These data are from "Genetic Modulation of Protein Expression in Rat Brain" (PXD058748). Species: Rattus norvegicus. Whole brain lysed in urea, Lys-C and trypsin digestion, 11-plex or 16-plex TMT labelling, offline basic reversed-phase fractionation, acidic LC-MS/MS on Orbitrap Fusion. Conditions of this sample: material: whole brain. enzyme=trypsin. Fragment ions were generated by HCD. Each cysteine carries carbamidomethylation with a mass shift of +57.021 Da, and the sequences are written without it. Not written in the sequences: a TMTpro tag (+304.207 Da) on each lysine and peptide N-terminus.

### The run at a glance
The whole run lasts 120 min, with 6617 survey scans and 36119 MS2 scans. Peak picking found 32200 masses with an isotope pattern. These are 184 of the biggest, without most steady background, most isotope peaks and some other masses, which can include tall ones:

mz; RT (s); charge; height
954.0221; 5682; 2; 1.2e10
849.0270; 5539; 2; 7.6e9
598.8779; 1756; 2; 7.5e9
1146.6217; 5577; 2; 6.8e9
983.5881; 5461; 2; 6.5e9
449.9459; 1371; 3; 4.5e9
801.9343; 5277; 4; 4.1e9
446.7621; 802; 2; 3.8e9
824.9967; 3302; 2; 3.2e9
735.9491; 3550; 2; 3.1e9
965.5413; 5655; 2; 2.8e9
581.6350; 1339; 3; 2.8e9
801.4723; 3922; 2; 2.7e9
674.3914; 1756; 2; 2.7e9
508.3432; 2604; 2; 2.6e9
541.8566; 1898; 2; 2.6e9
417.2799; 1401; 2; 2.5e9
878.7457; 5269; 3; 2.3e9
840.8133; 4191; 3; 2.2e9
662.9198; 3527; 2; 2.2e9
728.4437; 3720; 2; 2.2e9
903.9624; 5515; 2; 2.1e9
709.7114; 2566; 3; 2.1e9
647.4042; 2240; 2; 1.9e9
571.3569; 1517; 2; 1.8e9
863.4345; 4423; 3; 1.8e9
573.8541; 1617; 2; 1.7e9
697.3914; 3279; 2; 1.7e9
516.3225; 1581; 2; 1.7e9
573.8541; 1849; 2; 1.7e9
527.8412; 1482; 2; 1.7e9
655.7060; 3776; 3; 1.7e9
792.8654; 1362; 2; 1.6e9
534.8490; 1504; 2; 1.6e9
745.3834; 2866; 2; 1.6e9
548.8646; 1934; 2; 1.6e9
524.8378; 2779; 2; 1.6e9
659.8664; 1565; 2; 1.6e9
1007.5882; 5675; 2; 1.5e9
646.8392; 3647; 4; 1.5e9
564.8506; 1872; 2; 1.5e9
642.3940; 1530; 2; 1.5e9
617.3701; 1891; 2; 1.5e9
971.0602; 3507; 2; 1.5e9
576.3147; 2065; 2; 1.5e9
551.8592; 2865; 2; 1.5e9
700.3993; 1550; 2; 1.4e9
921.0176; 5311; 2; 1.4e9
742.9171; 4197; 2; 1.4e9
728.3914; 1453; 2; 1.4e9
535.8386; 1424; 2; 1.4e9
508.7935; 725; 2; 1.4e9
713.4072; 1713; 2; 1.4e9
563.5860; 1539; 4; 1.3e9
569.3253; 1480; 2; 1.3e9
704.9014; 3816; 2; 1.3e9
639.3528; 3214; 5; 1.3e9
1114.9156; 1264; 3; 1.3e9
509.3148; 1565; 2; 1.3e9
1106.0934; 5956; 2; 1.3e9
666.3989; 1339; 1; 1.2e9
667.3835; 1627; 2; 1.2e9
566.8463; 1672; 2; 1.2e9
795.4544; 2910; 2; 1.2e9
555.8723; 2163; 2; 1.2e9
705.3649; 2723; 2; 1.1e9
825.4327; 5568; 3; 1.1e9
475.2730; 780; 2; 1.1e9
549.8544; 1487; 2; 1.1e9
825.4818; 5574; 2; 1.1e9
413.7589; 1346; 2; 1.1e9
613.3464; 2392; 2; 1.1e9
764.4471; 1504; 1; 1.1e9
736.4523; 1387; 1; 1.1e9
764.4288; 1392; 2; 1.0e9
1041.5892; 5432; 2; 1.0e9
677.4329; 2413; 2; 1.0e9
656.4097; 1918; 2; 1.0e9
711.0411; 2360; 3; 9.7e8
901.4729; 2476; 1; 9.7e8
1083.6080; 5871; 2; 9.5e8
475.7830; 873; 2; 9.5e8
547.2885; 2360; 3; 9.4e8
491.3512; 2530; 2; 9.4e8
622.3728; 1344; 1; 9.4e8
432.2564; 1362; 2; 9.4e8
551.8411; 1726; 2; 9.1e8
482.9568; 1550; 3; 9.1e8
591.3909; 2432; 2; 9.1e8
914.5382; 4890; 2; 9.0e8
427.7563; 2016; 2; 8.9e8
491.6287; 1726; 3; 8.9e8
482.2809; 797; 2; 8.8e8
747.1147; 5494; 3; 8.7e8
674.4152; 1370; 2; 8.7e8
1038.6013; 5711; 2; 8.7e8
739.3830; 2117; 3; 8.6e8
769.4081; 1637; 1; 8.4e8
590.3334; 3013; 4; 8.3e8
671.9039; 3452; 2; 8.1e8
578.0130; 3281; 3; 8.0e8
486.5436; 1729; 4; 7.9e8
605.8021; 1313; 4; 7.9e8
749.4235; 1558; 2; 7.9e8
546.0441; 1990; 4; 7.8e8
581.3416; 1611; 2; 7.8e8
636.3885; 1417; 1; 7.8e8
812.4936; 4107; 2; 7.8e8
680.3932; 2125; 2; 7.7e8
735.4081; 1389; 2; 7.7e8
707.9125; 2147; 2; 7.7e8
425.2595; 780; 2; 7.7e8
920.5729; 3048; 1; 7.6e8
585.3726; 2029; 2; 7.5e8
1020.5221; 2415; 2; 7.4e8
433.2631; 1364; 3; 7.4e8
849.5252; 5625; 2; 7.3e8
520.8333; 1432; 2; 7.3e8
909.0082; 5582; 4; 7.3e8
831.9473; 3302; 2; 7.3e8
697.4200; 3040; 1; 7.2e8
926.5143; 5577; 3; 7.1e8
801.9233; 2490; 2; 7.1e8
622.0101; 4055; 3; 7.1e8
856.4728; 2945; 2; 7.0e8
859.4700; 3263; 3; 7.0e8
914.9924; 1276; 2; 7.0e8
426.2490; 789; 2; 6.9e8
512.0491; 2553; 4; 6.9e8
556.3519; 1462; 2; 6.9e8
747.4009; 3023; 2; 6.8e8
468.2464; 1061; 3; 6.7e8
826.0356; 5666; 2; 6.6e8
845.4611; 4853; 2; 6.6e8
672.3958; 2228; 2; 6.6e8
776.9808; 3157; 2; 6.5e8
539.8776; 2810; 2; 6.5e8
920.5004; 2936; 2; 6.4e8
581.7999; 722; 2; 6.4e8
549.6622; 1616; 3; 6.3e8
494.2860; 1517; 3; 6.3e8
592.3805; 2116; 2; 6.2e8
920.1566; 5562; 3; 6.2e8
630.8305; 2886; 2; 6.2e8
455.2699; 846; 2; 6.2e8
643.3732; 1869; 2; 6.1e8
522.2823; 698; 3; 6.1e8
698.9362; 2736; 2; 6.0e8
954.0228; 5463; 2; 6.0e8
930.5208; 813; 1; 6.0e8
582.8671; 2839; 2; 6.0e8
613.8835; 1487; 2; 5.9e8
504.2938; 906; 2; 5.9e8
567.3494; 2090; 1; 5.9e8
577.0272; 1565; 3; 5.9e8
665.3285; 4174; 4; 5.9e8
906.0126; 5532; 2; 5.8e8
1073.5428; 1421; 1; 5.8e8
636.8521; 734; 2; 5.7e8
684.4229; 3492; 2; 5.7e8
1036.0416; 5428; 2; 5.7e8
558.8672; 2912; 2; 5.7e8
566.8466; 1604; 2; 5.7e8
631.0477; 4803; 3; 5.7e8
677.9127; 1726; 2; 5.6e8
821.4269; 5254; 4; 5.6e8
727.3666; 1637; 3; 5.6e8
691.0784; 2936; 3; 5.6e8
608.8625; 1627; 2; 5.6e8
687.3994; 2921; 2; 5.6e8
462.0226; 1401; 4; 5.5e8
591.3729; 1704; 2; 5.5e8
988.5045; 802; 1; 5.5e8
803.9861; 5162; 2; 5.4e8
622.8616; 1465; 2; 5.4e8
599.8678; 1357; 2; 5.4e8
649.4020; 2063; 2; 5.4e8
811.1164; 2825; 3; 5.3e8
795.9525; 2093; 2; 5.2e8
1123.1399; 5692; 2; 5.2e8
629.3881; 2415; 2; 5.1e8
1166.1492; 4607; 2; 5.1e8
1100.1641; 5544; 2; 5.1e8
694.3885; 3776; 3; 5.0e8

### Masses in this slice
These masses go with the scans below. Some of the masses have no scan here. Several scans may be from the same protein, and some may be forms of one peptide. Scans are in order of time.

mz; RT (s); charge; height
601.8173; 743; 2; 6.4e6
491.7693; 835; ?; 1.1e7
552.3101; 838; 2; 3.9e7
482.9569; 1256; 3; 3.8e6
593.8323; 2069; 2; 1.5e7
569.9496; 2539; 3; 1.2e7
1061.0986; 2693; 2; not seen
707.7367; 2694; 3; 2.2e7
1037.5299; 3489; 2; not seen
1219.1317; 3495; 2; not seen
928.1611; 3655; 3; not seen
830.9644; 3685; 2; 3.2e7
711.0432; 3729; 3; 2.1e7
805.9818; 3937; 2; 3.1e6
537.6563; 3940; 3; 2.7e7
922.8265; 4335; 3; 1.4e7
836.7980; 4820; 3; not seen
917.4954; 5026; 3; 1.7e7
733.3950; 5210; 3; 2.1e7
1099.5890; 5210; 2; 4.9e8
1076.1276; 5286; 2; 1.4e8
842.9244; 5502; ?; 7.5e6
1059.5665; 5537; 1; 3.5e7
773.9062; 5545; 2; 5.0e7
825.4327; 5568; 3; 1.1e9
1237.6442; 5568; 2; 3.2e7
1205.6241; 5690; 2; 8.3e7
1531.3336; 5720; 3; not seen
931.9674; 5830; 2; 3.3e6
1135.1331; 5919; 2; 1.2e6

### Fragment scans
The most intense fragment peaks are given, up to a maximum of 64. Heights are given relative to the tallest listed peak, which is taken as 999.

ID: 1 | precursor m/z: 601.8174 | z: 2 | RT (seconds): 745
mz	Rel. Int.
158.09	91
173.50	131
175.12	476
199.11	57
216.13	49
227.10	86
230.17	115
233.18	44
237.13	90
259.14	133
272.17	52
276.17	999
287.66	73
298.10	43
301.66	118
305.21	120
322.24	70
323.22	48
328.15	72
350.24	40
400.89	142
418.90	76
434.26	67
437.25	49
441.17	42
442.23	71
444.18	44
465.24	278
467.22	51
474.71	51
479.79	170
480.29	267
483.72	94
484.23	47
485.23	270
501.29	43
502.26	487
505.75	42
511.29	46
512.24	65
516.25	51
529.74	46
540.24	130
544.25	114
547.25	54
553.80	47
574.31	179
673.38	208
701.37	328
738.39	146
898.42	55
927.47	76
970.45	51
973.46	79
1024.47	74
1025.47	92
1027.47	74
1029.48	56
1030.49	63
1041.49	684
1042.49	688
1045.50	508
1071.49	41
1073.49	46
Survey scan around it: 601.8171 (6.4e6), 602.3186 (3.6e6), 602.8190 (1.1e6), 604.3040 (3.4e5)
Peptide: CHVPETR - medium, 80%
Fragment ions: 175.12 -> y1, 276.17 -> y2, 502.26 -> y4, 738.39 -> y6, 465.24 -> b1, 701.37 -> b3, 927.47 -> b5, 158.09 -> y1-NH3, 259.14 -> y2-NH3, 485.23 -> y4-NH3, 505.75 -> b6-H2O^2+, 437.25 -> a1, 574.31 -> a2, 673.38 -> a3, 199.11 -> PE-CO internal, 227.10 -> PE internal, 237.13 -> HV internal, 328.15 -> PET internal, 305.21 -> whole tag

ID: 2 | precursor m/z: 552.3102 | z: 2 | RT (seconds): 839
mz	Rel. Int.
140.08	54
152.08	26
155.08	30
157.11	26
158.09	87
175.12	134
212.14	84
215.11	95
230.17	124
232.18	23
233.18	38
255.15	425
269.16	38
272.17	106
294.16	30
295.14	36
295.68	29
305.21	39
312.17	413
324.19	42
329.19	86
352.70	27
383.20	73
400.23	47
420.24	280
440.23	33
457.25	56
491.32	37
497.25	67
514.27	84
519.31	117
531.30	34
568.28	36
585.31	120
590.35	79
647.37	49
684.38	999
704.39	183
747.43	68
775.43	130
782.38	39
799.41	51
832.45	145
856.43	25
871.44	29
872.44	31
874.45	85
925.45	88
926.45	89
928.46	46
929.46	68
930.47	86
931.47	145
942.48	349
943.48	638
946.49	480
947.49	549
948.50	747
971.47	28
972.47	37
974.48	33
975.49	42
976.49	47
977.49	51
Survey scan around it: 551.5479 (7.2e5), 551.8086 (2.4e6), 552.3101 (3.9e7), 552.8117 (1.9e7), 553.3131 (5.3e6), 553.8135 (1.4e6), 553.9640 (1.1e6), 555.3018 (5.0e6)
Peptide: DVAGGAGPR - high, 99%
Fragment ions: 175.12 -> y1, 272.17 -> y2, 329.19 -> y3, 400.23 -> y4, 457.25 -> y5, 514.27 -> y6, 585.31 -> y7, 684.38 -> y8, 420.24 -> b1, 519.31 -> b2, 590.35 -> b3, 647.37 -> b4, 704.39 -> b5, 775.43 -> b6, 832.45 -> b7, 157.11 -> y1-H2O, 158.09 -> y1-NH3, 255.15 -> y2-NH3, 312.17 -> y3-NH3, 383.20 -> y4-NH3, 440.23 -> y5-NH3, 497.25 -> y6-NH3, 568.28 -> y7-NH3, 491.32 -> a2, 747.43 -> a6, 155.08 -> GP internal, 305.21 -> whole tag

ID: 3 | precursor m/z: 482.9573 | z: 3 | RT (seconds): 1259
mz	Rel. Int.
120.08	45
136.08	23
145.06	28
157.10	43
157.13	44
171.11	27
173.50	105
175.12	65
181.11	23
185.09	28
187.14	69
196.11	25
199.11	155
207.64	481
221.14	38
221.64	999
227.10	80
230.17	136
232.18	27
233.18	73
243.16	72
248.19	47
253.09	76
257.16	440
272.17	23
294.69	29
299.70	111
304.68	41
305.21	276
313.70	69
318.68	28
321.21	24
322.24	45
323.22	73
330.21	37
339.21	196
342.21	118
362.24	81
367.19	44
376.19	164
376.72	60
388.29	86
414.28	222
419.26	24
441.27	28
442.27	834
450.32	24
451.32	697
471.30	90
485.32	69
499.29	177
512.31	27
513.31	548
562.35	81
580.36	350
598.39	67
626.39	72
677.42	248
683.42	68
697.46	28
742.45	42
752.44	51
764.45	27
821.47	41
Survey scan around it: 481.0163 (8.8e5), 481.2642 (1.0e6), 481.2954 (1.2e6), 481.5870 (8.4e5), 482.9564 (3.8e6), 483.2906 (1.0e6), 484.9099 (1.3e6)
Peptide: HALGSPEK - high, 99%
Fragment ions: 451.32 -> y1, 580.36 -> y2, 677.42 -> y3, 339.21 -> y3^2+, 764.45 -> y4, 821.47 -> y5, 442.27 -> b1, 221.64 -> b1^2+, 513.31 -> b2, 257.16 -> b2^2+, 626.39 -> b3, 313.70 -> b3^2+, 683.42 -> b4, 342.21 -> b4^2+, 562.35 -> y2-H2O, 330.21 -> y3-H2O^2+, 752.44 -> b5-H2O, 376.72 -> b5-H2O^2+, 414.28 -> a1, 485.32 -> a2, 145.06 -> GS internal, 157.10 -> SP-CO internal, 171.11 -> LG internal, 185.09 -> SP internal, 199.11 -> PE-CO internal, 227.10 -> PE internal, 305.21 -> whole tag

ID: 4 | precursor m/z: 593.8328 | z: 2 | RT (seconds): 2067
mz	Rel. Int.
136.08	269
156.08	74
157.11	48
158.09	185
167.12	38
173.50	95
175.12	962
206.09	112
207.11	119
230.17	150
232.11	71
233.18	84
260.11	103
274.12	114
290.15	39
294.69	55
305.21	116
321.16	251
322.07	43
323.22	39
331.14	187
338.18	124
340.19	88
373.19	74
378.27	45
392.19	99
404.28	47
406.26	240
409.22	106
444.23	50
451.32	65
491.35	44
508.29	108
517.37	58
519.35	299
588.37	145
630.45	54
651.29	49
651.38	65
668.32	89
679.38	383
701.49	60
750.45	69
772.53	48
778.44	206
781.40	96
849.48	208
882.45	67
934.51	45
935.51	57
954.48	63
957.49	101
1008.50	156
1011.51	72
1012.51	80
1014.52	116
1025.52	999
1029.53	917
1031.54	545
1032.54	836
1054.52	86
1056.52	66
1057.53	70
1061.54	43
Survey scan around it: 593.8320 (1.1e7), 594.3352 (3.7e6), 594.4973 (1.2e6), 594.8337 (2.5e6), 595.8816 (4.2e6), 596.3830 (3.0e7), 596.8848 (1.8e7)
Peptide: TICVAYR - high, 99%
Fragment ions: 175.12 -> y1, 338.18 -> y2, 409.22 -> y3, 508.29 -> y4, 668.32 -> y5, 781.40 -> y6, 406.26 -> b1, 519.35 -> b2, 679.38 -> b3, 778.44 -> b4, 849.48 -> b5, 157.11 -> y1-H2O, 158.09 -> y1-NH3, 321.16 -> y2-NH3, 392.19 -> y3-NH3, 651.29 -> y5-NH3, 378.27 -> a1, 491.35 -> a2, 651.38 -> a3, 750.45 -> a4, 331.14 -> CVA internal, 373.19 -> ICV internal, 444.23 -> ICVA internal, 136.08 -> imm. Y, 305.21 -> whole tag

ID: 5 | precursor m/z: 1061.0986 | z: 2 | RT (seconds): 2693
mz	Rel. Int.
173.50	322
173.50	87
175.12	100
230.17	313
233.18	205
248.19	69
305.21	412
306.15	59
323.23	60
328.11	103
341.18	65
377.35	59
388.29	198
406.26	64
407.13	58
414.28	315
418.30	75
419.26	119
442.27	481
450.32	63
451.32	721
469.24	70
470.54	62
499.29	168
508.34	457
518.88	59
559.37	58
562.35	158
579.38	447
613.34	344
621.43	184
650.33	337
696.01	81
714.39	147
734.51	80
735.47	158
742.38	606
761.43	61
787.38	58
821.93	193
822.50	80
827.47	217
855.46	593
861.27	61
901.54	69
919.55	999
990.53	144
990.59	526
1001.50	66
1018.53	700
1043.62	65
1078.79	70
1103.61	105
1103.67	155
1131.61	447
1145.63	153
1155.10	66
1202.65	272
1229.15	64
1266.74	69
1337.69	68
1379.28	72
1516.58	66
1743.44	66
Peptide: HGNEIYIAPSGVQK - high, 99%
Fragment ions: 451.32 -> y1, 579.38 -> y2, 735.47 -> y4, 822.50 -> y5, 919.55 -> y6, 990.59 -> y7, 1103.67 -> y8, 1266.74 -> y9, 442.27 -> b1, 499.29 -> b2, 613.34 -> b3, 742.38 -> b4, 855.46 -> b5, 1018.53 -> b6, 1131.61 -> b7, 1202.65 -> b8, 562.35 -> y2-NH3, 901.54 -> y6-H2O, 1001.50 -> b6-NH3, 414.28 -> a1, 714.39 -> a4, 827.47 -> a5, 990.53 -> a6, 1103.61 -> a7, 341.18 -> PSGV internal, 469.24 -> PSGVQ internal, 305.21 -> whole tag

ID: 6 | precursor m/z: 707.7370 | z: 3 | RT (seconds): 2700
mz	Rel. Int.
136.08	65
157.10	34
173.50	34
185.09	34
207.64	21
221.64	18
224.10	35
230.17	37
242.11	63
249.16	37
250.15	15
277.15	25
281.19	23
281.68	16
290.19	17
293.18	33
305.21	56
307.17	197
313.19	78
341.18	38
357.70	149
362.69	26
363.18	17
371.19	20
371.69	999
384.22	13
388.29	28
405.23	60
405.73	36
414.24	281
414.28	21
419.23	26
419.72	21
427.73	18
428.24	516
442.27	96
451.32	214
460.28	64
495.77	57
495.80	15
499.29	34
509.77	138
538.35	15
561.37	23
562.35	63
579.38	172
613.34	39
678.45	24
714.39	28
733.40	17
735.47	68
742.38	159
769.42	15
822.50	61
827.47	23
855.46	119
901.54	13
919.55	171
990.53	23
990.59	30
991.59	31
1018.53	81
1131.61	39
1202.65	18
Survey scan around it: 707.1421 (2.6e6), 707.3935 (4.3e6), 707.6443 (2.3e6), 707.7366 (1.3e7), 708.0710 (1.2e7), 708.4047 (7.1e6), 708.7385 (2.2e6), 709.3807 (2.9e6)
The same neutral mass as scan 5, in a different charge state and at about the same time. Shared peaks include that scan's b7, b8, y1, y2, y4, y5, y6 and y7.
Peptide: HGNEIYIAPSGVQK - high, 99%
Fragment ions: 451.32 -> y1, 579.38 -> y2, 290.19 -> y2^2+, 678.45 -> y3, 735.47 -> y4, 822.50 -> y5, 919.55 -> y6, 460.28 -> y6^2+, 990.59 -> y7, 495.80 -> y7^2+, 442.27 -> b1, 221.64 -> b1^2+, 499.29 -> b2, 250.15 -> b2^2+, 613.34 -> b3, 307.17 -> b3^2+, 742.38 -> b4, 371.69 -> b4^2+, 855.46 -> b5, 428.24 -> b5^2+, 1018.53 -> b6, 509.77 -> b6^2+, 1131.61 -> b7, 1202.65 -> b8, 561.37 -> y2-H2O, 562.35 -> y2-NH3, 281.68 -> y2-NH3^2+, 901.54 -> y6-H2O, 362.69 -> b4-H2O^2+, 363.18 -> b4-NH3^2+, 419.23 -> b5-H2O^2+, 419.72 -> b5-NH3^2+, 414.28 -> a1, 714.39 -> a4, 827.47 -> a5, 990.53 -> a6, 157.10 -> GV internal, 185.09 -> PS internal, 224.10 -> PSG-H2O internal, 242.11 -> PSG internal, 249.16 -> IY-CO internal, 277.15 -> IY internal, 341.18 -> PSGV internal, 136.08 -> imm. Y, 305.21 -> whole tag, 991.59 -> y7 13C

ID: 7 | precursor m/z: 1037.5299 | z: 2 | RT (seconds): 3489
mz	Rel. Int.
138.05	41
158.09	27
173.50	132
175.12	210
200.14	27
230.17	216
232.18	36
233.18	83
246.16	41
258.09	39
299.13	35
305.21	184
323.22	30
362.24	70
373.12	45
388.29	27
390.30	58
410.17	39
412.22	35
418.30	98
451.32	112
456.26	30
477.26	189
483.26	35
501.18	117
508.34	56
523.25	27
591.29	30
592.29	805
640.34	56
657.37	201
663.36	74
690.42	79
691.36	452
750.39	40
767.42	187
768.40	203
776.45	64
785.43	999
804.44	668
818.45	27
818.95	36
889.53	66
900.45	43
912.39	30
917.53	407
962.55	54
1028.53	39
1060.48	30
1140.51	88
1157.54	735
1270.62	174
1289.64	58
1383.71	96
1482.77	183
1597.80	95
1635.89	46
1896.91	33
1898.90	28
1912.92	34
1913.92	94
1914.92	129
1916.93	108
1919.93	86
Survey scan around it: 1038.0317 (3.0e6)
Peptide: GDDVLLPCDQPSNLAR - high, 99%
Fragment ions: 175.12 -> y1, 246.16 -> y2, 657.37 -> y6, 785.43 -> y7, 900.45 -> y8, 1060.48 -> y9, 1157.54 -> y10, 1270.62 -> y11, 1383.71 -> y12, 1482.77 -> y13, 1597.80 -> y14, 362.24 -> b1, 477.26 -> b2, 592.29 -> b3, 691.36 -> b4, 804.44 -> b5, 917.53 -> b6, 1289.64 -> b9, 158.09 -> y1-NH3, 456.26 -> y4-NH3, 640.34 -> y6-NH3, 767.42 -> y7-H2O, 768.40 -> y7-NH3, 1140.51 -> y10-NH3, 663.36 -> a4, 776.45 -> a5, 889.53 -> a6, 1028.53 -> precursor-H2O^2+, 258.09 -> PC internal, 299.13 -> PSN internal, 373.12 -> PCD internal, 412.22 -> PSNL internal, 483.26 -> PSNLA internal, 501.18 -> PCDQ internal, 305.21 -> whole tag

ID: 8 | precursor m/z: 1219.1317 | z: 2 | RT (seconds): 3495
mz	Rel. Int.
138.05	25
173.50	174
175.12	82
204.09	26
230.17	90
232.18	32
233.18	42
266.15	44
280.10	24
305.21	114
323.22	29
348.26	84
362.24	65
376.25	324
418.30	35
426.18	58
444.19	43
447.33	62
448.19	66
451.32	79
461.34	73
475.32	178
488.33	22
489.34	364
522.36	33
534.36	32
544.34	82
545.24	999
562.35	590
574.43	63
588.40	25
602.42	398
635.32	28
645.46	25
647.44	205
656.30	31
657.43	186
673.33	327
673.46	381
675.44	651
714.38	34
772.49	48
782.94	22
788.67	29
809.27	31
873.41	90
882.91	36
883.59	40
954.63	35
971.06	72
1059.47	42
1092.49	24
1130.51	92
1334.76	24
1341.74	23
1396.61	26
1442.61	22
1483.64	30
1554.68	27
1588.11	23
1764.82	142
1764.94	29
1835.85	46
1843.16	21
Peptide: ALLAPLASHEAGEAEPGSQER - high, 99%
Fragment ions: 175.12 -> y1, 673.33 -> y6, 873.41 -> y8, 1059.47 -> y10, 1130.51 -> y11, 1396.61 -> y13, 1483.64 -> y14, 1554.68 -> y15, 1764.82 -> y17, 882.91 -> y17^2+, 1835.85 -> y18, 376.25 -> b1, 489.34 -> b2, 602.42 -> b3, 673.46 -> b4, 883.59 -> b6, 954.63 -> b7, 782.94 -> b13^2+, 1764.94 -> b15, 656.30 -> y6-NH3, 348.26 -> a1, 461.34 -> a2, 574.43 -> a3, 645.46 -> a4, 635.32 -> PLASHE internal, 305.21 -> whole tag

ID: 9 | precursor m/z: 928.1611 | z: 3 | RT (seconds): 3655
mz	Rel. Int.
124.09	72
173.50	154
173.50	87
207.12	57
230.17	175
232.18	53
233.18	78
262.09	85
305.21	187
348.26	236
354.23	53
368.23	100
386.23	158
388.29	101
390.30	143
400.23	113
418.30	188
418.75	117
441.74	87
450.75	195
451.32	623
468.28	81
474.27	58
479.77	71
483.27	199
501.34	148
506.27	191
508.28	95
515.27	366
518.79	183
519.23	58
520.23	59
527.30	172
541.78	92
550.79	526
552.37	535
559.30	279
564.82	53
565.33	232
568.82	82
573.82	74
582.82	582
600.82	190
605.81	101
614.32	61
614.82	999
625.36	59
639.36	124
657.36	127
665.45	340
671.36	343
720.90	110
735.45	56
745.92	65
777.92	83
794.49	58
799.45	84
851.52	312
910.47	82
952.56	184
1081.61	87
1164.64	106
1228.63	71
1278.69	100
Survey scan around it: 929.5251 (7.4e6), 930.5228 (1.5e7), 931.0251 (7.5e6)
Peptide: IM(ox)PHTEAQIVNM(ox)ETGELTK - high, 99%
Fragment ions: 451.32 -> y1, 552.37 -> y2, 665.45 -> y3, 794.49 -> y4, 851.52 -> y5, 952.56 -> y6, 1081.61 -> y7, 418.30 -> b1, 565.33 -> b2, 799.45 -> b4, 400.23 -> b4^2+, 450.75 -> b5^2+, 515.27 -> b6^2+, 550.79 -> b7^2+, 1228.63 -> b8, 614.82 -> b8^2+, 671.36 -> b9^2+, 720.90 -> b10^2+, 777.92 -> b11^2+, 1164.64 -> y8-CH4SO, 1278.69 -> y9-CH4SO, 501.34 -> b2-CH4SO, 735.45 -> b4-CH4SO, 441.74 -> b5-H2O^2+, 506.27 -> b6-H2O^2+, 541.78 -> b7-H2O^2+, 605.81 -> b8-H2O^2+, 390.30 -> a1, 262.09 -> NM(ox) internal, 305.21 -> whole tag

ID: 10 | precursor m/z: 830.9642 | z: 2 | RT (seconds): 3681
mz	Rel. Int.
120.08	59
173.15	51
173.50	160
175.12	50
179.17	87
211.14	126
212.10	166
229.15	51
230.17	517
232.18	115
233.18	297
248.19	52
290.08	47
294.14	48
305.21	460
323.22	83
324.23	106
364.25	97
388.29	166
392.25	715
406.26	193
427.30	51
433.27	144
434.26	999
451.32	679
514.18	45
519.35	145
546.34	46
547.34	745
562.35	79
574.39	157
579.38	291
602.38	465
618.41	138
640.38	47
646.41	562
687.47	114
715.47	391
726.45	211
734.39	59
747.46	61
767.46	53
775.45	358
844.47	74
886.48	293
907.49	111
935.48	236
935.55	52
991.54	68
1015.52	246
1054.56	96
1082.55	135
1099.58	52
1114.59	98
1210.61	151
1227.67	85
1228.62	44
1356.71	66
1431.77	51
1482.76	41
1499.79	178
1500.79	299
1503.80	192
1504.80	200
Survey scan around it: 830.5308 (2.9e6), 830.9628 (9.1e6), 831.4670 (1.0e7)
Peptide: ELVECFQK - high, 99%
Fragment ions: 451.32 -> y1, 579.38 -> y2, 726.45 -> y3, 886.48 -> y4, 1015.52 -> y5, 1114.59 -> y6, 1227.67 -> y7, 434.26 -> b1, 547.34 -> b2, 646.41 -> b3, 775.45 -> b4, 935.48 -> b5, 1082.55 -> b6, 1210.61 -> b7, 562.35 -> y2-NH3, 406.26 -> a1, 519.35 -> a2, 618.41 -> a3, 747.46 -> a4, 907.49 -> a5, 1054.56 -> a6, 290.08 -> EC internal, 120.08 -> imm. F, 305.21 -> whole tag

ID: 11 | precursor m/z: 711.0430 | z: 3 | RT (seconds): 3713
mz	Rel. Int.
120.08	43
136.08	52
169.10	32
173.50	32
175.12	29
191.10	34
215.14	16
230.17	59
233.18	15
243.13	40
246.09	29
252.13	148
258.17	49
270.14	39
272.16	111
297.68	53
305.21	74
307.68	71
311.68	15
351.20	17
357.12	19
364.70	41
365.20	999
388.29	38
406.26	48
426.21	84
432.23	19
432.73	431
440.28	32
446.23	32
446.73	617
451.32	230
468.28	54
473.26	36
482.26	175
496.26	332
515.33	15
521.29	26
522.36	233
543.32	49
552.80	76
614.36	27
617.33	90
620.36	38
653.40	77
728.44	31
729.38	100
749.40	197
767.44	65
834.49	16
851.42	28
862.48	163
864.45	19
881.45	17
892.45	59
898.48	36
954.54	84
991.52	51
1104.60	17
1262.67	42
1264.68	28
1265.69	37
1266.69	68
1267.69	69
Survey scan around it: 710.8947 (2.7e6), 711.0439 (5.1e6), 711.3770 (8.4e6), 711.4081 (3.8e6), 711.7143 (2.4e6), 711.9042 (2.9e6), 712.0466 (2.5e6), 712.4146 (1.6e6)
Peptide: THADYVLEMNMAK - high, 99%
Fragment ions: 451.32 -> y1, 522.36 -> y2, 653.40 -> y3, 767.44 -> y4, 898.48 -> y5, 406.26 -> b1, 543.32 -> b2, 272.16 -> b2^2+, 614.36 -> b3, 307.68 -> b3^2+, 729.38 -> b4, 365.20 -> b4^2+, 892.45 -> b5, 446.73 -> b5^2+, 991.52 -> b6, 496.26 -> b6^2+, 1104.60 -> b7, 552.80 -> b7^2+, 617.33 -> b8^2+, 881.45 -> y5-NH3, 515.33 -> a2, 864.45 -> a5, 215.14 -> LE-CO internal, 243.13 -> LE internal, 246.09 -> MN internal, 136.08 -> imm. Y, 305.21 -> whole tag

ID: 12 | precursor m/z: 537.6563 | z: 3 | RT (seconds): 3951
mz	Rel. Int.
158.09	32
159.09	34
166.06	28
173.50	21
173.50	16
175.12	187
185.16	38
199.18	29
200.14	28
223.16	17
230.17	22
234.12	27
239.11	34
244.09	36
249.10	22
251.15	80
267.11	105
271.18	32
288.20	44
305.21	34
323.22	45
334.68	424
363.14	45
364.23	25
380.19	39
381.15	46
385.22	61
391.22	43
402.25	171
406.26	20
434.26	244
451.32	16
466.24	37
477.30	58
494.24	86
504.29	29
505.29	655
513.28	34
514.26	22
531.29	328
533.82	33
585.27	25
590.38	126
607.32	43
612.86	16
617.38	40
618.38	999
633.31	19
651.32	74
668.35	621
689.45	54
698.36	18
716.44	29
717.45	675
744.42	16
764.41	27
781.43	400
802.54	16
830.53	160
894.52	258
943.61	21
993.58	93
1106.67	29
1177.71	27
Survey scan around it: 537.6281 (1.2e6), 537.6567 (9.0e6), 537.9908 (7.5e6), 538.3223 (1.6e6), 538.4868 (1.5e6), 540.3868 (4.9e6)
Peptide: EALVIIHENIR - high, 99%
Fragment ions: 175.12 -> y1, 288.20 -> y2, 402.25 -> y3, 531.29 -> y4, 668.35 -> y5, 334.68 -> y5^2+, 781.43 -> y6, 391.22 -> y6^2+, 894.52 -> y7, 993.58 -> y8, 1106.67 -> y9, 1177.71 -> y10, 434.26 -> b1, 505.29 -> b2, 618.38 -> b3, 717.45 -> b4, 830.53 -> b5, 943.61 -> b6, 158.09 -> y1-NH3, 271.18 -> y2-NH3, 385.22 -> y3-NH3, 513.28 -> y4-H2O, 514.26 -> y4-NH3, 651.32 -> y5-NH3, 764.41 -> y6-NH3, 406.26 -> a1, 477.30 -> a2, 590.38 -> a3, 689.45 -> a4, 802.54 -> a5, 223.16 -> IH-CO internal, 239.11 -> HE-CO internal, 244.09 -> EN internal, 249.10 -> HE-H2O internal, 251.15 -> IH internal, 267.11 -> HE internal, 363.14 -> HEN-H2O internal, 364.23 -> IIH internal, 380.19 -> IHE internal, 381.15 -> HEN internal, 494.24 -> IHEN internal, 305.21 -> whole tag

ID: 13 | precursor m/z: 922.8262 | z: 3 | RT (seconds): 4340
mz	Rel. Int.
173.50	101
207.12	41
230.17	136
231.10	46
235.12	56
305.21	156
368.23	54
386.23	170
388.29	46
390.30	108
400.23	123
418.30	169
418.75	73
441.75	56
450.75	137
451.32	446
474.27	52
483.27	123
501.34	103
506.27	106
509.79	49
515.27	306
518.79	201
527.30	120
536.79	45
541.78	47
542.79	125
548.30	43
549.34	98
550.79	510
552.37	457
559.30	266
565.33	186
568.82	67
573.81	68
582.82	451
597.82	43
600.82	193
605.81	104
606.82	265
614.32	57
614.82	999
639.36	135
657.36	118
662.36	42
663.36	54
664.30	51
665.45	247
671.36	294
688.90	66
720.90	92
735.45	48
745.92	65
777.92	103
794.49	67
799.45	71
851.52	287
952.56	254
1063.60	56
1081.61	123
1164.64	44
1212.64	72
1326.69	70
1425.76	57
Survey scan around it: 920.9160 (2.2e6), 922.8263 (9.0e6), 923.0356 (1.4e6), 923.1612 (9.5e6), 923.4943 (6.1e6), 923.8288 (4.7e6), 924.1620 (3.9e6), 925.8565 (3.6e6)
Relative to scan 9, this peptide measures about 16.00 Da lighter. Recurring here: scan 9's b11^2+, y1, y2, y3, y4, y5, y6 and y7.
Peptide: IM(ox)PHTEAQIVNMETGELTK - high, 99%
Fragment ions: 451.32 -> y1, 552.37 -> y2, 665.45 -> y3, 794.49 -> y4, 851.52 -> y5, 952.56 -> y6, 1081.61 -> y7, 1212.64 -> y8, 606.82 -> y8^2+, 1326.69 -> y9, 1425.76 -> y10, 418.30 -> b1, 565.33 -> b2, 799.45 -> b4, 400.23 -> b4^2+, 450.75 -> b5^2+, 515.27 -> b6^2+, 550.79 -> b7^2+, 614.82 -> b8^2+, 671.36 -> b9^2+, 720.90 -> b10^2+, 777.92 -> b11^2+, 1063.60 -> y7-H2O, 597.82 -> y8-H2O^2+, 501.34 -> b2-CH4SO, 735.45 -> b4-CH4SO, 441.75 -> b5-H2O^2+, 506.27 -> b6-H2O^2+, 541.78 -> b7-H2O^2+, 1164.64 -> b8-CH4SO, 605.81 -> b8-H2O^2+, 662.36 -> b9-H2O^2+, 390.30 -> a1, 207.12 -> PH-CO internal, 231.10 -> TE internal, 235.12 -> PH internal, 664.30 -> PHTEAQ internal, 305.21 -> whole tag

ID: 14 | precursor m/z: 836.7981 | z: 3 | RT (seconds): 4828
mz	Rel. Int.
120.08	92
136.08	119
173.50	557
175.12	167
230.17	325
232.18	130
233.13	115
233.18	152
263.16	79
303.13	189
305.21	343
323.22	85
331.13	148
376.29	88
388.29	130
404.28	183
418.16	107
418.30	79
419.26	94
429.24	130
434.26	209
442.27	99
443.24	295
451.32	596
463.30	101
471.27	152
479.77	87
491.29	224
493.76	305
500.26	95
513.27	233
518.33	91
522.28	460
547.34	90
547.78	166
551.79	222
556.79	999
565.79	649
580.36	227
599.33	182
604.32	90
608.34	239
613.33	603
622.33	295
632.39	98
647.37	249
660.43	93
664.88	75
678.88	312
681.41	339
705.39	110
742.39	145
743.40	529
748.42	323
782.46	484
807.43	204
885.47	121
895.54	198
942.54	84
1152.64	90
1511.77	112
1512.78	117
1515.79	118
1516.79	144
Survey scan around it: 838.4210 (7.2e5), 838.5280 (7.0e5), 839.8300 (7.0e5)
Peptide: NVETHTGSLIEQLTTEK - high, 99%
Fragment ions: 451.32 -> y1, 580.36 -> y2, 681.41 -> y3, 782.46 -> y4, 895.54 -> y5, 1152.64 -> y7, 419.26 -> b1, 518.33 -> b2, 647.37 -> b3, 748.42 -> b4, 885.47 -> b5, 443.24 -> b5^2+, 493.76 -> b6^2+, 522.28 -> b7^2+, 565.79 -> b8^2+, 622.33 -> b9^2+, 678.88 -> b10^2+, 743.40 -> b11^2+, 807.43 -> b12^2+, 513.27 -> b7-H2O^2+, 556.79 -> b8-H2O^2+, 613.33 -> b9-H2O^2+, 305.21 -> whole tag

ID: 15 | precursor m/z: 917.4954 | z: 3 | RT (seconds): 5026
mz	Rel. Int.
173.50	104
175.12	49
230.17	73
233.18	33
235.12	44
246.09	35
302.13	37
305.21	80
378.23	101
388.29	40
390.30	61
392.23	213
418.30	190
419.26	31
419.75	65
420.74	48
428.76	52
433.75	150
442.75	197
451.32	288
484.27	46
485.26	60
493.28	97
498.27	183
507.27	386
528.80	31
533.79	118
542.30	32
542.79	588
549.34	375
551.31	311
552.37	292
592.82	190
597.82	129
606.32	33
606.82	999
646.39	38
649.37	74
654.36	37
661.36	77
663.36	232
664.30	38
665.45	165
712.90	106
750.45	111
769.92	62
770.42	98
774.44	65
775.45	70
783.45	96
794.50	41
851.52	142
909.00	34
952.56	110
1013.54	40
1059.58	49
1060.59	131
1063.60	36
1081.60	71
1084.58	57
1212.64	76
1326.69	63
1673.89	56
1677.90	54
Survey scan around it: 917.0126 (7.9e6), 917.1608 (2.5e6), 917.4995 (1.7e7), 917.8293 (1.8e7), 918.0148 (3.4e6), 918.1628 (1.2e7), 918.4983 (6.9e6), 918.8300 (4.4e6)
Relative to scan 13, this peptide measures about 15.99 Da lighter. The peaks in common include that scan's y1, y2, y3, y4, y5, y6, y7 and y9. Moved by the same mass, divided by the ion's charge: that scan's b2 to 549.34, b4 to 783.45, b4^2+ to 392.23, b5^2+ to 442.75, b6^2+ to 507.27.
Peptide: IMPHTEAQIVNMETGELTK - high, 99%
Fragment ions: 451.32 -> y1, 552.37 -> y2, 665.45 -> y3, 794.50 -> y4, 851.52 -> y5, 952.56 -> y6, 1081.60 -> y7, 1326.69 -> y9, 418.30 -> b1, 549.34 -> b2, 646.39 -> b3, 783.45 -> b4, 392.23 -> b4^2+, 442.75 -> b5^2+, 1013.54 -> b6, 507.27 -> b6^2+, 1084.58 -> b7, 542.79 -> b7^2+, 1212.64 -> b8, 606.82 -> b8^2+, 663.36 -> b9^2+, 712.90 -> b10^2+, 769.92 -> b11^2+, 1063.60 -> y7-H2O, 433.75 -> b5-H2O^2+, 498.27 -> b6-H2O^2+, 533.79 -> b7-H2O^2+, 597.82 -> b8-H2O^2+, 654.36 -> b9-H2O^2+, 390.30 -> a1, 235.12 -> PH internal, 246.09 -> NM internal, 302.13 -> TEA internal, 664.30 -> PHTEAQ internal, 305.21 -> whole tag, 770.42 -> b11^2+ 13C

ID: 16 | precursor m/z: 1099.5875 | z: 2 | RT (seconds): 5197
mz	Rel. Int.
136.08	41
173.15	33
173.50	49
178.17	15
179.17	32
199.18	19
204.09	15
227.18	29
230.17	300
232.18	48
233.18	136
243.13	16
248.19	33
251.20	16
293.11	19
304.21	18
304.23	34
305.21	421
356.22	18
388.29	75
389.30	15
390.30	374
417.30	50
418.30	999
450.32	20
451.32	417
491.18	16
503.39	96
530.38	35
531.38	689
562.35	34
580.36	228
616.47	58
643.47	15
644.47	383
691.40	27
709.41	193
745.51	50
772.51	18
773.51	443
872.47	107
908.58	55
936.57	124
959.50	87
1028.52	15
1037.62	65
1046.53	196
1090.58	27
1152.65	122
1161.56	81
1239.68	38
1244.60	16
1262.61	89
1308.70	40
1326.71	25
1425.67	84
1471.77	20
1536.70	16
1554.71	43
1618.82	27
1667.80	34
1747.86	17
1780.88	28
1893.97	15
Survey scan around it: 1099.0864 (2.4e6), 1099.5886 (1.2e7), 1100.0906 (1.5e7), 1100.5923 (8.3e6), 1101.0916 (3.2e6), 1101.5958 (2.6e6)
Peptide: LLLEYTDSSYEEK - high, 99%
Fragment ions: 451.32 -> y1, 580.36 -> y2, 709.41 -> y3, 872.47 -> y4, 959.50 -> y5, 1046.53 -> y6, 1161.56 -> y7, 1262.61 -> y8, 1425.67 -> y9, 1554.71 -> y10, 1667.80 -> y11, 1780.88 -> y12, 418.30 -> b1, 531.38 -> b2, 644.47 -> b3, 773.51 -> b4, 936.57 -> b5, 1037.62 -> b6, 1152.65 -> b7, 1239.68 -> b8, 1326.71 -> b9, 1618.82 -> b11, 1747.86 -> b12, 562.35 -> y2-H2O, 691.40 -> y3-H2O, 1028.52 -> y6-H2O, 1244.60 -> y8-H2O, 1536.70 -> y10-H2O, 1308.70 -> b9-H2O, 1471.77 -> b10-H2O, 390.30 -> a1, 503.39 -> a2, 616.47 -> a3, 745.51 -> a4, 908.58 -> a5, 1090.58 -> precursor-H2O^2+, 199.18 -> LL-CO internal, 227.18 -> LL internal, 243.13 -> LE internal, 293.11 -> EY internal, 356.22 -> LLE internal, 136.08 -> imm. Y, 305.21 -> whole tag

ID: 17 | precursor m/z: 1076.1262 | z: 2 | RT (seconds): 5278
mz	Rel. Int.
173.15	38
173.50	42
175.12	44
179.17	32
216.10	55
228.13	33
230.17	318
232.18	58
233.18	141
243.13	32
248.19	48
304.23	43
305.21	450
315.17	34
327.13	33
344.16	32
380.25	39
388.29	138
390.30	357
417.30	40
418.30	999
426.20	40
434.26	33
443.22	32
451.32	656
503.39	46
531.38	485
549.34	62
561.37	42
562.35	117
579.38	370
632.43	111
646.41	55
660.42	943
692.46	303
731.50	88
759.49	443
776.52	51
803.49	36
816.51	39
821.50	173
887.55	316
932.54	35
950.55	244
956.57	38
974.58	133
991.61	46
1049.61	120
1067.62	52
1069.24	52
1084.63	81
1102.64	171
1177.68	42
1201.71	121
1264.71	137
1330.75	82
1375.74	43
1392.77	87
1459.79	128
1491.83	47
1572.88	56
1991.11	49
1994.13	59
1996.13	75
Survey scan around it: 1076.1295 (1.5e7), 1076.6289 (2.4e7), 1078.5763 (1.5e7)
Peptide: LLEVQSQVEELQK - high, 99%
Fragment ions: 451.32 -> y1, 579.38 -> y2, 692.46 -> y3, 821.50 -> y4, 950.55 -> y5, 1049.61 -> y6, 1177.68 -> y7, 1264.71 -> y8, 1392.77 -> y9, 1491.83 -> y10, 418.30 -> b1, 531.38 -> b2, 660.42 -> b3, 759.49 -> b4, 887.55 -> b5, 974.58 -> b6, 1102.64 -> b7, 1201.71 -> b8, 1330.75 -> b9, 1459.79 -> b10, 1572.88 -> b11, 561.37 -> y2-H2O, 562.35 -> y2-NH3, 803.49 -> y4-H2O, 932.54 -> y5-H2O, 1375.74 -> y9-NH3, 956.57 -> b6-H2O, 1084.63 -> b7-H2O, 390.30 -> a1, 503.39 -> a2, 632.43 -> a3, 731.50 -> a4, 1067.62 -> precursor-NH3^2+, 216.10 -> QS internal, 228.13 -> VQ internal, 243.13 -> LE internal, 315.17 -> VQS internal, 344.16 -> QSQ internal, 443.22 -> VQSQ internal, 305.21 -> whole tag

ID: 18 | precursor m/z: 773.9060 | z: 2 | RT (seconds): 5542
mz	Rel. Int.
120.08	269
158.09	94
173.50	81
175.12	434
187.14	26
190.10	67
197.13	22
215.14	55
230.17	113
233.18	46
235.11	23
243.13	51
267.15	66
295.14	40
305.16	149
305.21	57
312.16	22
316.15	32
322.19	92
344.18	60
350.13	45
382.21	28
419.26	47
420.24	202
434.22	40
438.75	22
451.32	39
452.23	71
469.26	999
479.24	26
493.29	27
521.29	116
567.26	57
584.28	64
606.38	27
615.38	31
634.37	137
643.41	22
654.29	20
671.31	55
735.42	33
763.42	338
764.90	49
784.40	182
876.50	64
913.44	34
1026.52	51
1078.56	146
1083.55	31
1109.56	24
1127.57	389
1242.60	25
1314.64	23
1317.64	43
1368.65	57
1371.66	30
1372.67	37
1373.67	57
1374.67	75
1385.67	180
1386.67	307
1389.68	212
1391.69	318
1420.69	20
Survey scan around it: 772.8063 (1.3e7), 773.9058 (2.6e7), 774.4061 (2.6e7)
Peptide: DTLEISDFFR - high, 99%
Fragment ions: 175.12 -> y1, 322.19 -> y2, 469.26 -> y3, 584.28 -> y4, 671.31 -> y5, 784.40 -> y6, 913.44 -> y7, 1026.52 -> y8, 1127.57 -> y9, 420.24 -> b1, 521.29 -> b2, 634.37 -> b3, 763.42 -> b4, 876.50 -> b5, 1078.56 -> b7, 158.09 -> y1-NH3, 305.16 -> y2-NH3, 452.23 -> y3-NH3, 567.26 -> y4-NH3, 654.29 -> y5-NH3, 1109.56 -> y9-H2O, 493.29 -> a2, 606.38 -> a3, 735.42 -> a4, 764.90 -> precursor-H2O^2+, 187.14 -> TL-CO internal, 197.13 -> TL-H2O internal, 215.14 -> TL internal, 243.13 -> LE internal, 267.15 -> FF-CO internal, 295.14 -> FF internal, 316.15 -> ISD internal, 344.18 -> TLE internal, 350.13 -> SDF internal, 120.08 -> imm. F, 305.21 -> whole tag

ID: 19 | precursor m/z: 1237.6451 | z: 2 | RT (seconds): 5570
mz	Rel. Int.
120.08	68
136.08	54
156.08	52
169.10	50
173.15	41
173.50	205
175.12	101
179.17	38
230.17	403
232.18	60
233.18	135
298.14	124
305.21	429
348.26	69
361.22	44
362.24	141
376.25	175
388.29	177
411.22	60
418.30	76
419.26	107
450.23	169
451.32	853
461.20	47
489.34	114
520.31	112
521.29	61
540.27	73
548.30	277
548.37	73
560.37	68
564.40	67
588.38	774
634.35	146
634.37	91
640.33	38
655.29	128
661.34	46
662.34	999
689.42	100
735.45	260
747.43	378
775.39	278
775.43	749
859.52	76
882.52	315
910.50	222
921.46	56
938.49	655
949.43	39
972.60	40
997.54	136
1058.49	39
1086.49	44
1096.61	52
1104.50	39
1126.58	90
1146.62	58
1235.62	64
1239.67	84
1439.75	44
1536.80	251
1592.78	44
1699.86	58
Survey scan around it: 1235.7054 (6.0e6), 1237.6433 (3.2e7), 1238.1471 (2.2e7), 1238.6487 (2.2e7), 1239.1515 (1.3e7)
Peptide: GGENIYPAELEDFFHK - high, 99%
Fragment ions: 451.32 -> y1, 588.38 -> y2, 735.45 -> y3, 882.52 -> y4, 997.54 -> y5, 1126.58 -> y6, 1239.67 -> y7, 1439.75 -> y9, 1536.80 -> y10, 1699.86 -> y11, 362.24 -> b1, 419.26 -> b2, 548.30 -> b3, 662.34 -> b4, 775.43 -> b5, 938.49 -> b6, 1235.62 -> b9, 1592.78 -> b12, 921.46 -> b6-NH3, 520.31 -> a3, 634.35 -> a4, 747.43 -> a5, 910.50 -> a6, 169.10 -> PA internal, 298.14 -> PAE internal, 411.22 -> PAEL internal, 461.20 -> YPAE internal, 540.27 -> PAELE internal, 655.29 -> PAELED internal, 120.08 -> imm. F, 136.08 -> imm. Y, 305.21 -> whole tag

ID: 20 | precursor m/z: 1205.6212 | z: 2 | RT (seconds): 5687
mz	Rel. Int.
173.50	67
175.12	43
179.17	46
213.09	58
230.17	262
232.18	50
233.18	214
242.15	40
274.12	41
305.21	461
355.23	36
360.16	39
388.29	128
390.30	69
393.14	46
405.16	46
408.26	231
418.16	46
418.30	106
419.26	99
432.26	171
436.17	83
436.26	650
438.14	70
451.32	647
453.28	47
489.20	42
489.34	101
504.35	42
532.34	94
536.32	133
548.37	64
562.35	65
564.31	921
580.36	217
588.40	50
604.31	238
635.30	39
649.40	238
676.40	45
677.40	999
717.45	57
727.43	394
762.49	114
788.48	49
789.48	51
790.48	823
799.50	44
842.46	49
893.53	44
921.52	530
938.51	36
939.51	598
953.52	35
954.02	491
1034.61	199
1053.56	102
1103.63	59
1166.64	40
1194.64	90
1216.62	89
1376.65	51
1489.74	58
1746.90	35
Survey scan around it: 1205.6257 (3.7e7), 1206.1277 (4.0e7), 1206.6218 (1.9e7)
Peptide: MQLIMLCYNPDFEK - high, 99%
Fragment ions: 451.32 -> y1, 580.36 -> y2, 727.43 -> y3, 842.46 -> y4, 939.51 -> y5, 1053.56 -> y6, 1216.62 -> y7, 1376.65 -> y8, 1489.74 -> y9, 436.26 -> b1, 564.31 -> b2, 677.40 -> b3, 790.48 -> b4, 921.52 -> b5, 1034.61 -> b6, 1194.64 -> b7, 562.35 -> y2-H2O, 408.26 -> a1, 536.32 -> a2, 649.40 -> a3, 762.49 -> a4, 893.53 -> a5, 1166.64 -> a7, 213.09 -> PD internal, 242.15 -> QL internal, 274.12 -> LC internal, 355.23 -> QLI internal, 360.16 -> PDF internal, 405.16 -> MLC internal, 438.14 -> CYN internal, 489.20 -> PDFE internal, 305.21 -> whole tag

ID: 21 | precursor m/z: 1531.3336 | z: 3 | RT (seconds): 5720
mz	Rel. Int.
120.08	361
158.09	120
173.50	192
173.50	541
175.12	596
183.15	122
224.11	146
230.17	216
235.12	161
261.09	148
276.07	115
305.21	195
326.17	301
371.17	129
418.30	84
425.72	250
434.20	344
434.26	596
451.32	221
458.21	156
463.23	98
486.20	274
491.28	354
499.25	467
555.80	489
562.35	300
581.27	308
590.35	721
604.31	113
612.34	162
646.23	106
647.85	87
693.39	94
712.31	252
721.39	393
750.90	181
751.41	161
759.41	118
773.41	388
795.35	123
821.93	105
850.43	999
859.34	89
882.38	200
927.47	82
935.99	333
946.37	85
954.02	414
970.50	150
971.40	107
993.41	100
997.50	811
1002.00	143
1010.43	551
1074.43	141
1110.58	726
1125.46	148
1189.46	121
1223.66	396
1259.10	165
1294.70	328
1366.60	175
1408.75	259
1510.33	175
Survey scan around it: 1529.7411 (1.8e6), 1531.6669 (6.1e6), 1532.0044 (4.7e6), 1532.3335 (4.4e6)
Peptide: EGVMEFLLANHPLDCPICDQGGECDLQDQSM(ox)MFGSDR - fairly high, 90%; alternatively EGVMEFLLANHPLDCPICDQGGECDLQDQSMM(ox)FGSDR - very low, 10%
The fragments leave the site open.
Fragment ions for the first candidate: 175.12 -> y1, 434.20 -> y4, 581.27 -> y5, 712.31 -> y6, 859.34 -> y7, 946.37 -> y8, 1074.43 -> y9, 1189.46 -> y10, 434.26 -> b1, 491.28 -> b2, 590.35 -> b3, 721.39 -> b4, 850.43 -> b5, 997.50 -> b6, 1110.58 -> b7, 1223.66 -> b8, 1294.70 -> b9, 1408.75 -> b10, 773.41 -> b11^2+, 821.93 -> b12^2+, 935.99 -> b14^2+, 158.09 -> y1-NH3, 795.35 -> y7-CH4SO, 882.38 -> y8-CH4SO, 1010.43 -> y9-CH4SO, 1125.46 -> y10-CH4SO, 1366.60 -> y12-CH4SO, 927.47 -> b14-NH3^2+, 562.35 -> a3, 693.39 -> a4, 235.12 -> HP internal, 261.09 -> ME internal, 276.07 -> DC internal, 326.17 -> PLD internal, 371.17 -> CPI internal, 463.23 -> HPLD internal, 486.20 -> PLDC internal, 120.08 -> imm. F, 305.21 -> whole tag

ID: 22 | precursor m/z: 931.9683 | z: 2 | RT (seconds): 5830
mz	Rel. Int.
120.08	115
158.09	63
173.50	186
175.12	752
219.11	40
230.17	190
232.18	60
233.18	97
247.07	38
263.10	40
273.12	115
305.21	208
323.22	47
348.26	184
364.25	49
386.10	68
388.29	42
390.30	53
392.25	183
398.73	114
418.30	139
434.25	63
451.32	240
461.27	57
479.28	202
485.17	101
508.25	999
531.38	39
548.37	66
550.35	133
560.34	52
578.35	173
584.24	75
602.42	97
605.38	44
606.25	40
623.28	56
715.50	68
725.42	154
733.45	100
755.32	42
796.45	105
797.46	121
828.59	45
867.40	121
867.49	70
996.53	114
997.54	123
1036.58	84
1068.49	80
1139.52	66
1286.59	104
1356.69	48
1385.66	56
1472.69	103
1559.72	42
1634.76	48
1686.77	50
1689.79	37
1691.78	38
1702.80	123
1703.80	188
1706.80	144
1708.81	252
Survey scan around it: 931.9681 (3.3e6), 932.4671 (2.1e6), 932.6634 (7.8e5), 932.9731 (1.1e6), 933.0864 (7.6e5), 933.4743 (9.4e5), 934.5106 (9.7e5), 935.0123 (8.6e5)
Peptide: SSVFAAEIMDAFDR - high, 99%
Fragment ions: 175.12 -> y1, 508.25 -> y4, 623.28 -> y5, 867.40 -> y7, 392.25 -> b1, 479.28 -> b2, 578.35 -> b3, 725.42 -> b4, 796.45 -> b5, 867.49 -> b6, 996.53 -> b7, 158.09 -> y1-NH3, 273.12 -> y2-NH3, 606.25 -> y5-NH3, 461.27 -> b2-H2O, 560.34 -> b3-H2O, 364.25 -> a1, 550.35 -> a3, 219.11 -> FA internal, 247.07 -> MD internal, 263.10 -> FD internal, 120.08 -> imm. F, 305.21 -> whole tag, 997.54 -> b7 13C

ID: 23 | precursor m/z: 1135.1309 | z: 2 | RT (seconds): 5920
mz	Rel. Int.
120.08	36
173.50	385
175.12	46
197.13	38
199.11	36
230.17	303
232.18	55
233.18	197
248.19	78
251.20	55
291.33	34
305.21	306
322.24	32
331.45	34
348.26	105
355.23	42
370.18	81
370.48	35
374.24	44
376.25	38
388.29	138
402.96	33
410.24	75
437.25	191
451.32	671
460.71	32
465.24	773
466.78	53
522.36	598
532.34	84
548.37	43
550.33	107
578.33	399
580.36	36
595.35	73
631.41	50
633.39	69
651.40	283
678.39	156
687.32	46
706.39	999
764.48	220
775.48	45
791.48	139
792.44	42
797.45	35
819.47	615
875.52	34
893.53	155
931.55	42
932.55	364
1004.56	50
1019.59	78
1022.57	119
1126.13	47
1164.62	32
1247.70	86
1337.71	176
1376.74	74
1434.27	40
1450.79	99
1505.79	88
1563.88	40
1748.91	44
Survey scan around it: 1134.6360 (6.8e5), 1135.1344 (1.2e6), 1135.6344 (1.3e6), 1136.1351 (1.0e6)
Peptide: CLQLLSDLEELEAK - high, 99%
Fragment ions: 451.32 -> y1, 522.36 -> y2, 651.40 -> y3, 764.48 -> y4, 893.53 -> y5, 1022.57 -> y6, 1337.71 -> y9, 1450.79 -> y10, 1563.88 -> y11, 465.24 -> b1, 578.33 -> b2, 706.39 -> b3, 819.47 -> b4, 932.55 -> b5, 1019.59 -> b6, 1247.70 -> b8, 1376.74 -> b9, 1505.79 -> b10, 633.39 -> y3-H2O, 1004.56 -> y6-H2O, 437.25 -> a1, 550.33 -> a2, 678.39 -> a3, 791.48 -> a4, 1126.13 -> precursor-H2O^2+, 355.23 -> LQL internal, 305.21 -> whole tag

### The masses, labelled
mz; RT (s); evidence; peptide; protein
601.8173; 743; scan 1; CHVPETR (uncertain); Thop1, if the peptide is right
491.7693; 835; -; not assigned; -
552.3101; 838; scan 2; DVAGGAGPR; Klc2
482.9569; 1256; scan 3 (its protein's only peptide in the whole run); HALGSPEK; Tbc1d10a (rests on one peptide)
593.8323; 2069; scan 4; TICVAYR; Atp2b2
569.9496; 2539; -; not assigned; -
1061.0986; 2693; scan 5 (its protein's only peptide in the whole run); HGNEIYIAPSGVQK; Apip (rests on one peptide)
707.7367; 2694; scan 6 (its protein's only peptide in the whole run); HGNEIYIAPSGVQK; Apip (rests on one peptide)
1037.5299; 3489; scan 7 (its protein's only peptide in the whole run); GDDVLLPCDQPSNLAR; Sema4g (rests on one peptide)
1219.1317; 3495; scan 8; ALLAPLASHEAGEAEPGSQER; Klc2
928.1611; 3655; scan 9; IM(ox)PHTEAQIVNM(ox)ETGELTK; Acsf2
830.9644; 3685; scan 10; ELVECFQK; Ech1
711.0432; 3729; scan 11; THADYVLEMNMAK; Thop1
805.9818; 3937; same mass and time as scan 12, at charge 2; EALVIIHENIR; Acsf2
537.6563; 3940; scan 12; EALVIIHENIR; Acsf2
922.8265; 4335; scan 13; IM(ox)PHTEAQIVNMETGELTK; Acsf2
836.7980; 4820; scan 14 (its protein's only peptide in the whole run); NVETHTGSLIEQLTTEK; Nfx1 (rests on one peptide)
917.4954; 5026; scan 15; IMPHTEAQIVNMETGELTK; Acsf2
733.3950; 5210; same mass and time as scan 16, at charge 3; LLLEYTDSSYEEK; Gstm1 (or a close relative)
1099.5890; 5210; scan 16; LLLEYTDSSYEEK; Gstm1 (or a close relative)
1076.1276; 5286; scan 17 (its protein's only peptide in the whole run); LLEVQSQVEELQK; Hook3 (rests on one peptide)
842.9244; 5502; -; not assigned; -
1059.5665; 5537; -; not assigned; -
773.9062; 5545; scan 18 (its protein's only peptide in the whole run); DTLEISDFFR; Itpka (rests on one peptide)
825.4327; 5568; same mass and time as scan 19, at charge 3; GGENIYPAELEDFFHK; Acsf2
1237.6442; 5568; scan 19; GGENIYPAELEDFFHK; Acsf2
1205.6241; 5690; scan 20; MQLIMLCYNPDFEK; Gstm1
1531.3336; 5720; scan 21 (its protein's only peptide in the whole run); EGVMEFLLANHPLDCPICDQGGECDLQDQSM(ox)MFGSDR (site uncertain); Ndufs1 (rests on one peptide)
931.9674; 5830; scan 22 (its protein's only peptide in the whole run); SSVFAAEIMDAFDR; Bok (rests on one peptide)
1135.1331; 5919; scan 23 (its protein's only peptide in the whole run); CLQLLSDLEELEAK; Ccdc115 (rests on one peptide)

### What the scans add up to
- Scans 2 and 8: 2 peptides of Kinesin light chain (Klc2, A0A8I5Y868). These scans cover residues 107-127 and 580-588 of its 692 residues.
- Scans 9, 12, 13, 15 and 19: 3 peptides of Medium-chain acyl-CoA ligase ACSF2, mitochondrial (Acsf2, Q499N5). These scans cover residues 89-99, 436-454 and 516-531 of its 615 residues.
- Scans 16 and 20: 2 peptides of Glutathione S-transferase Mu 1 (Gstm1, P04905). These scans cover residues 19-31 and 109-122 of its 218 residues. 1 of the peptides could also come from a close relative.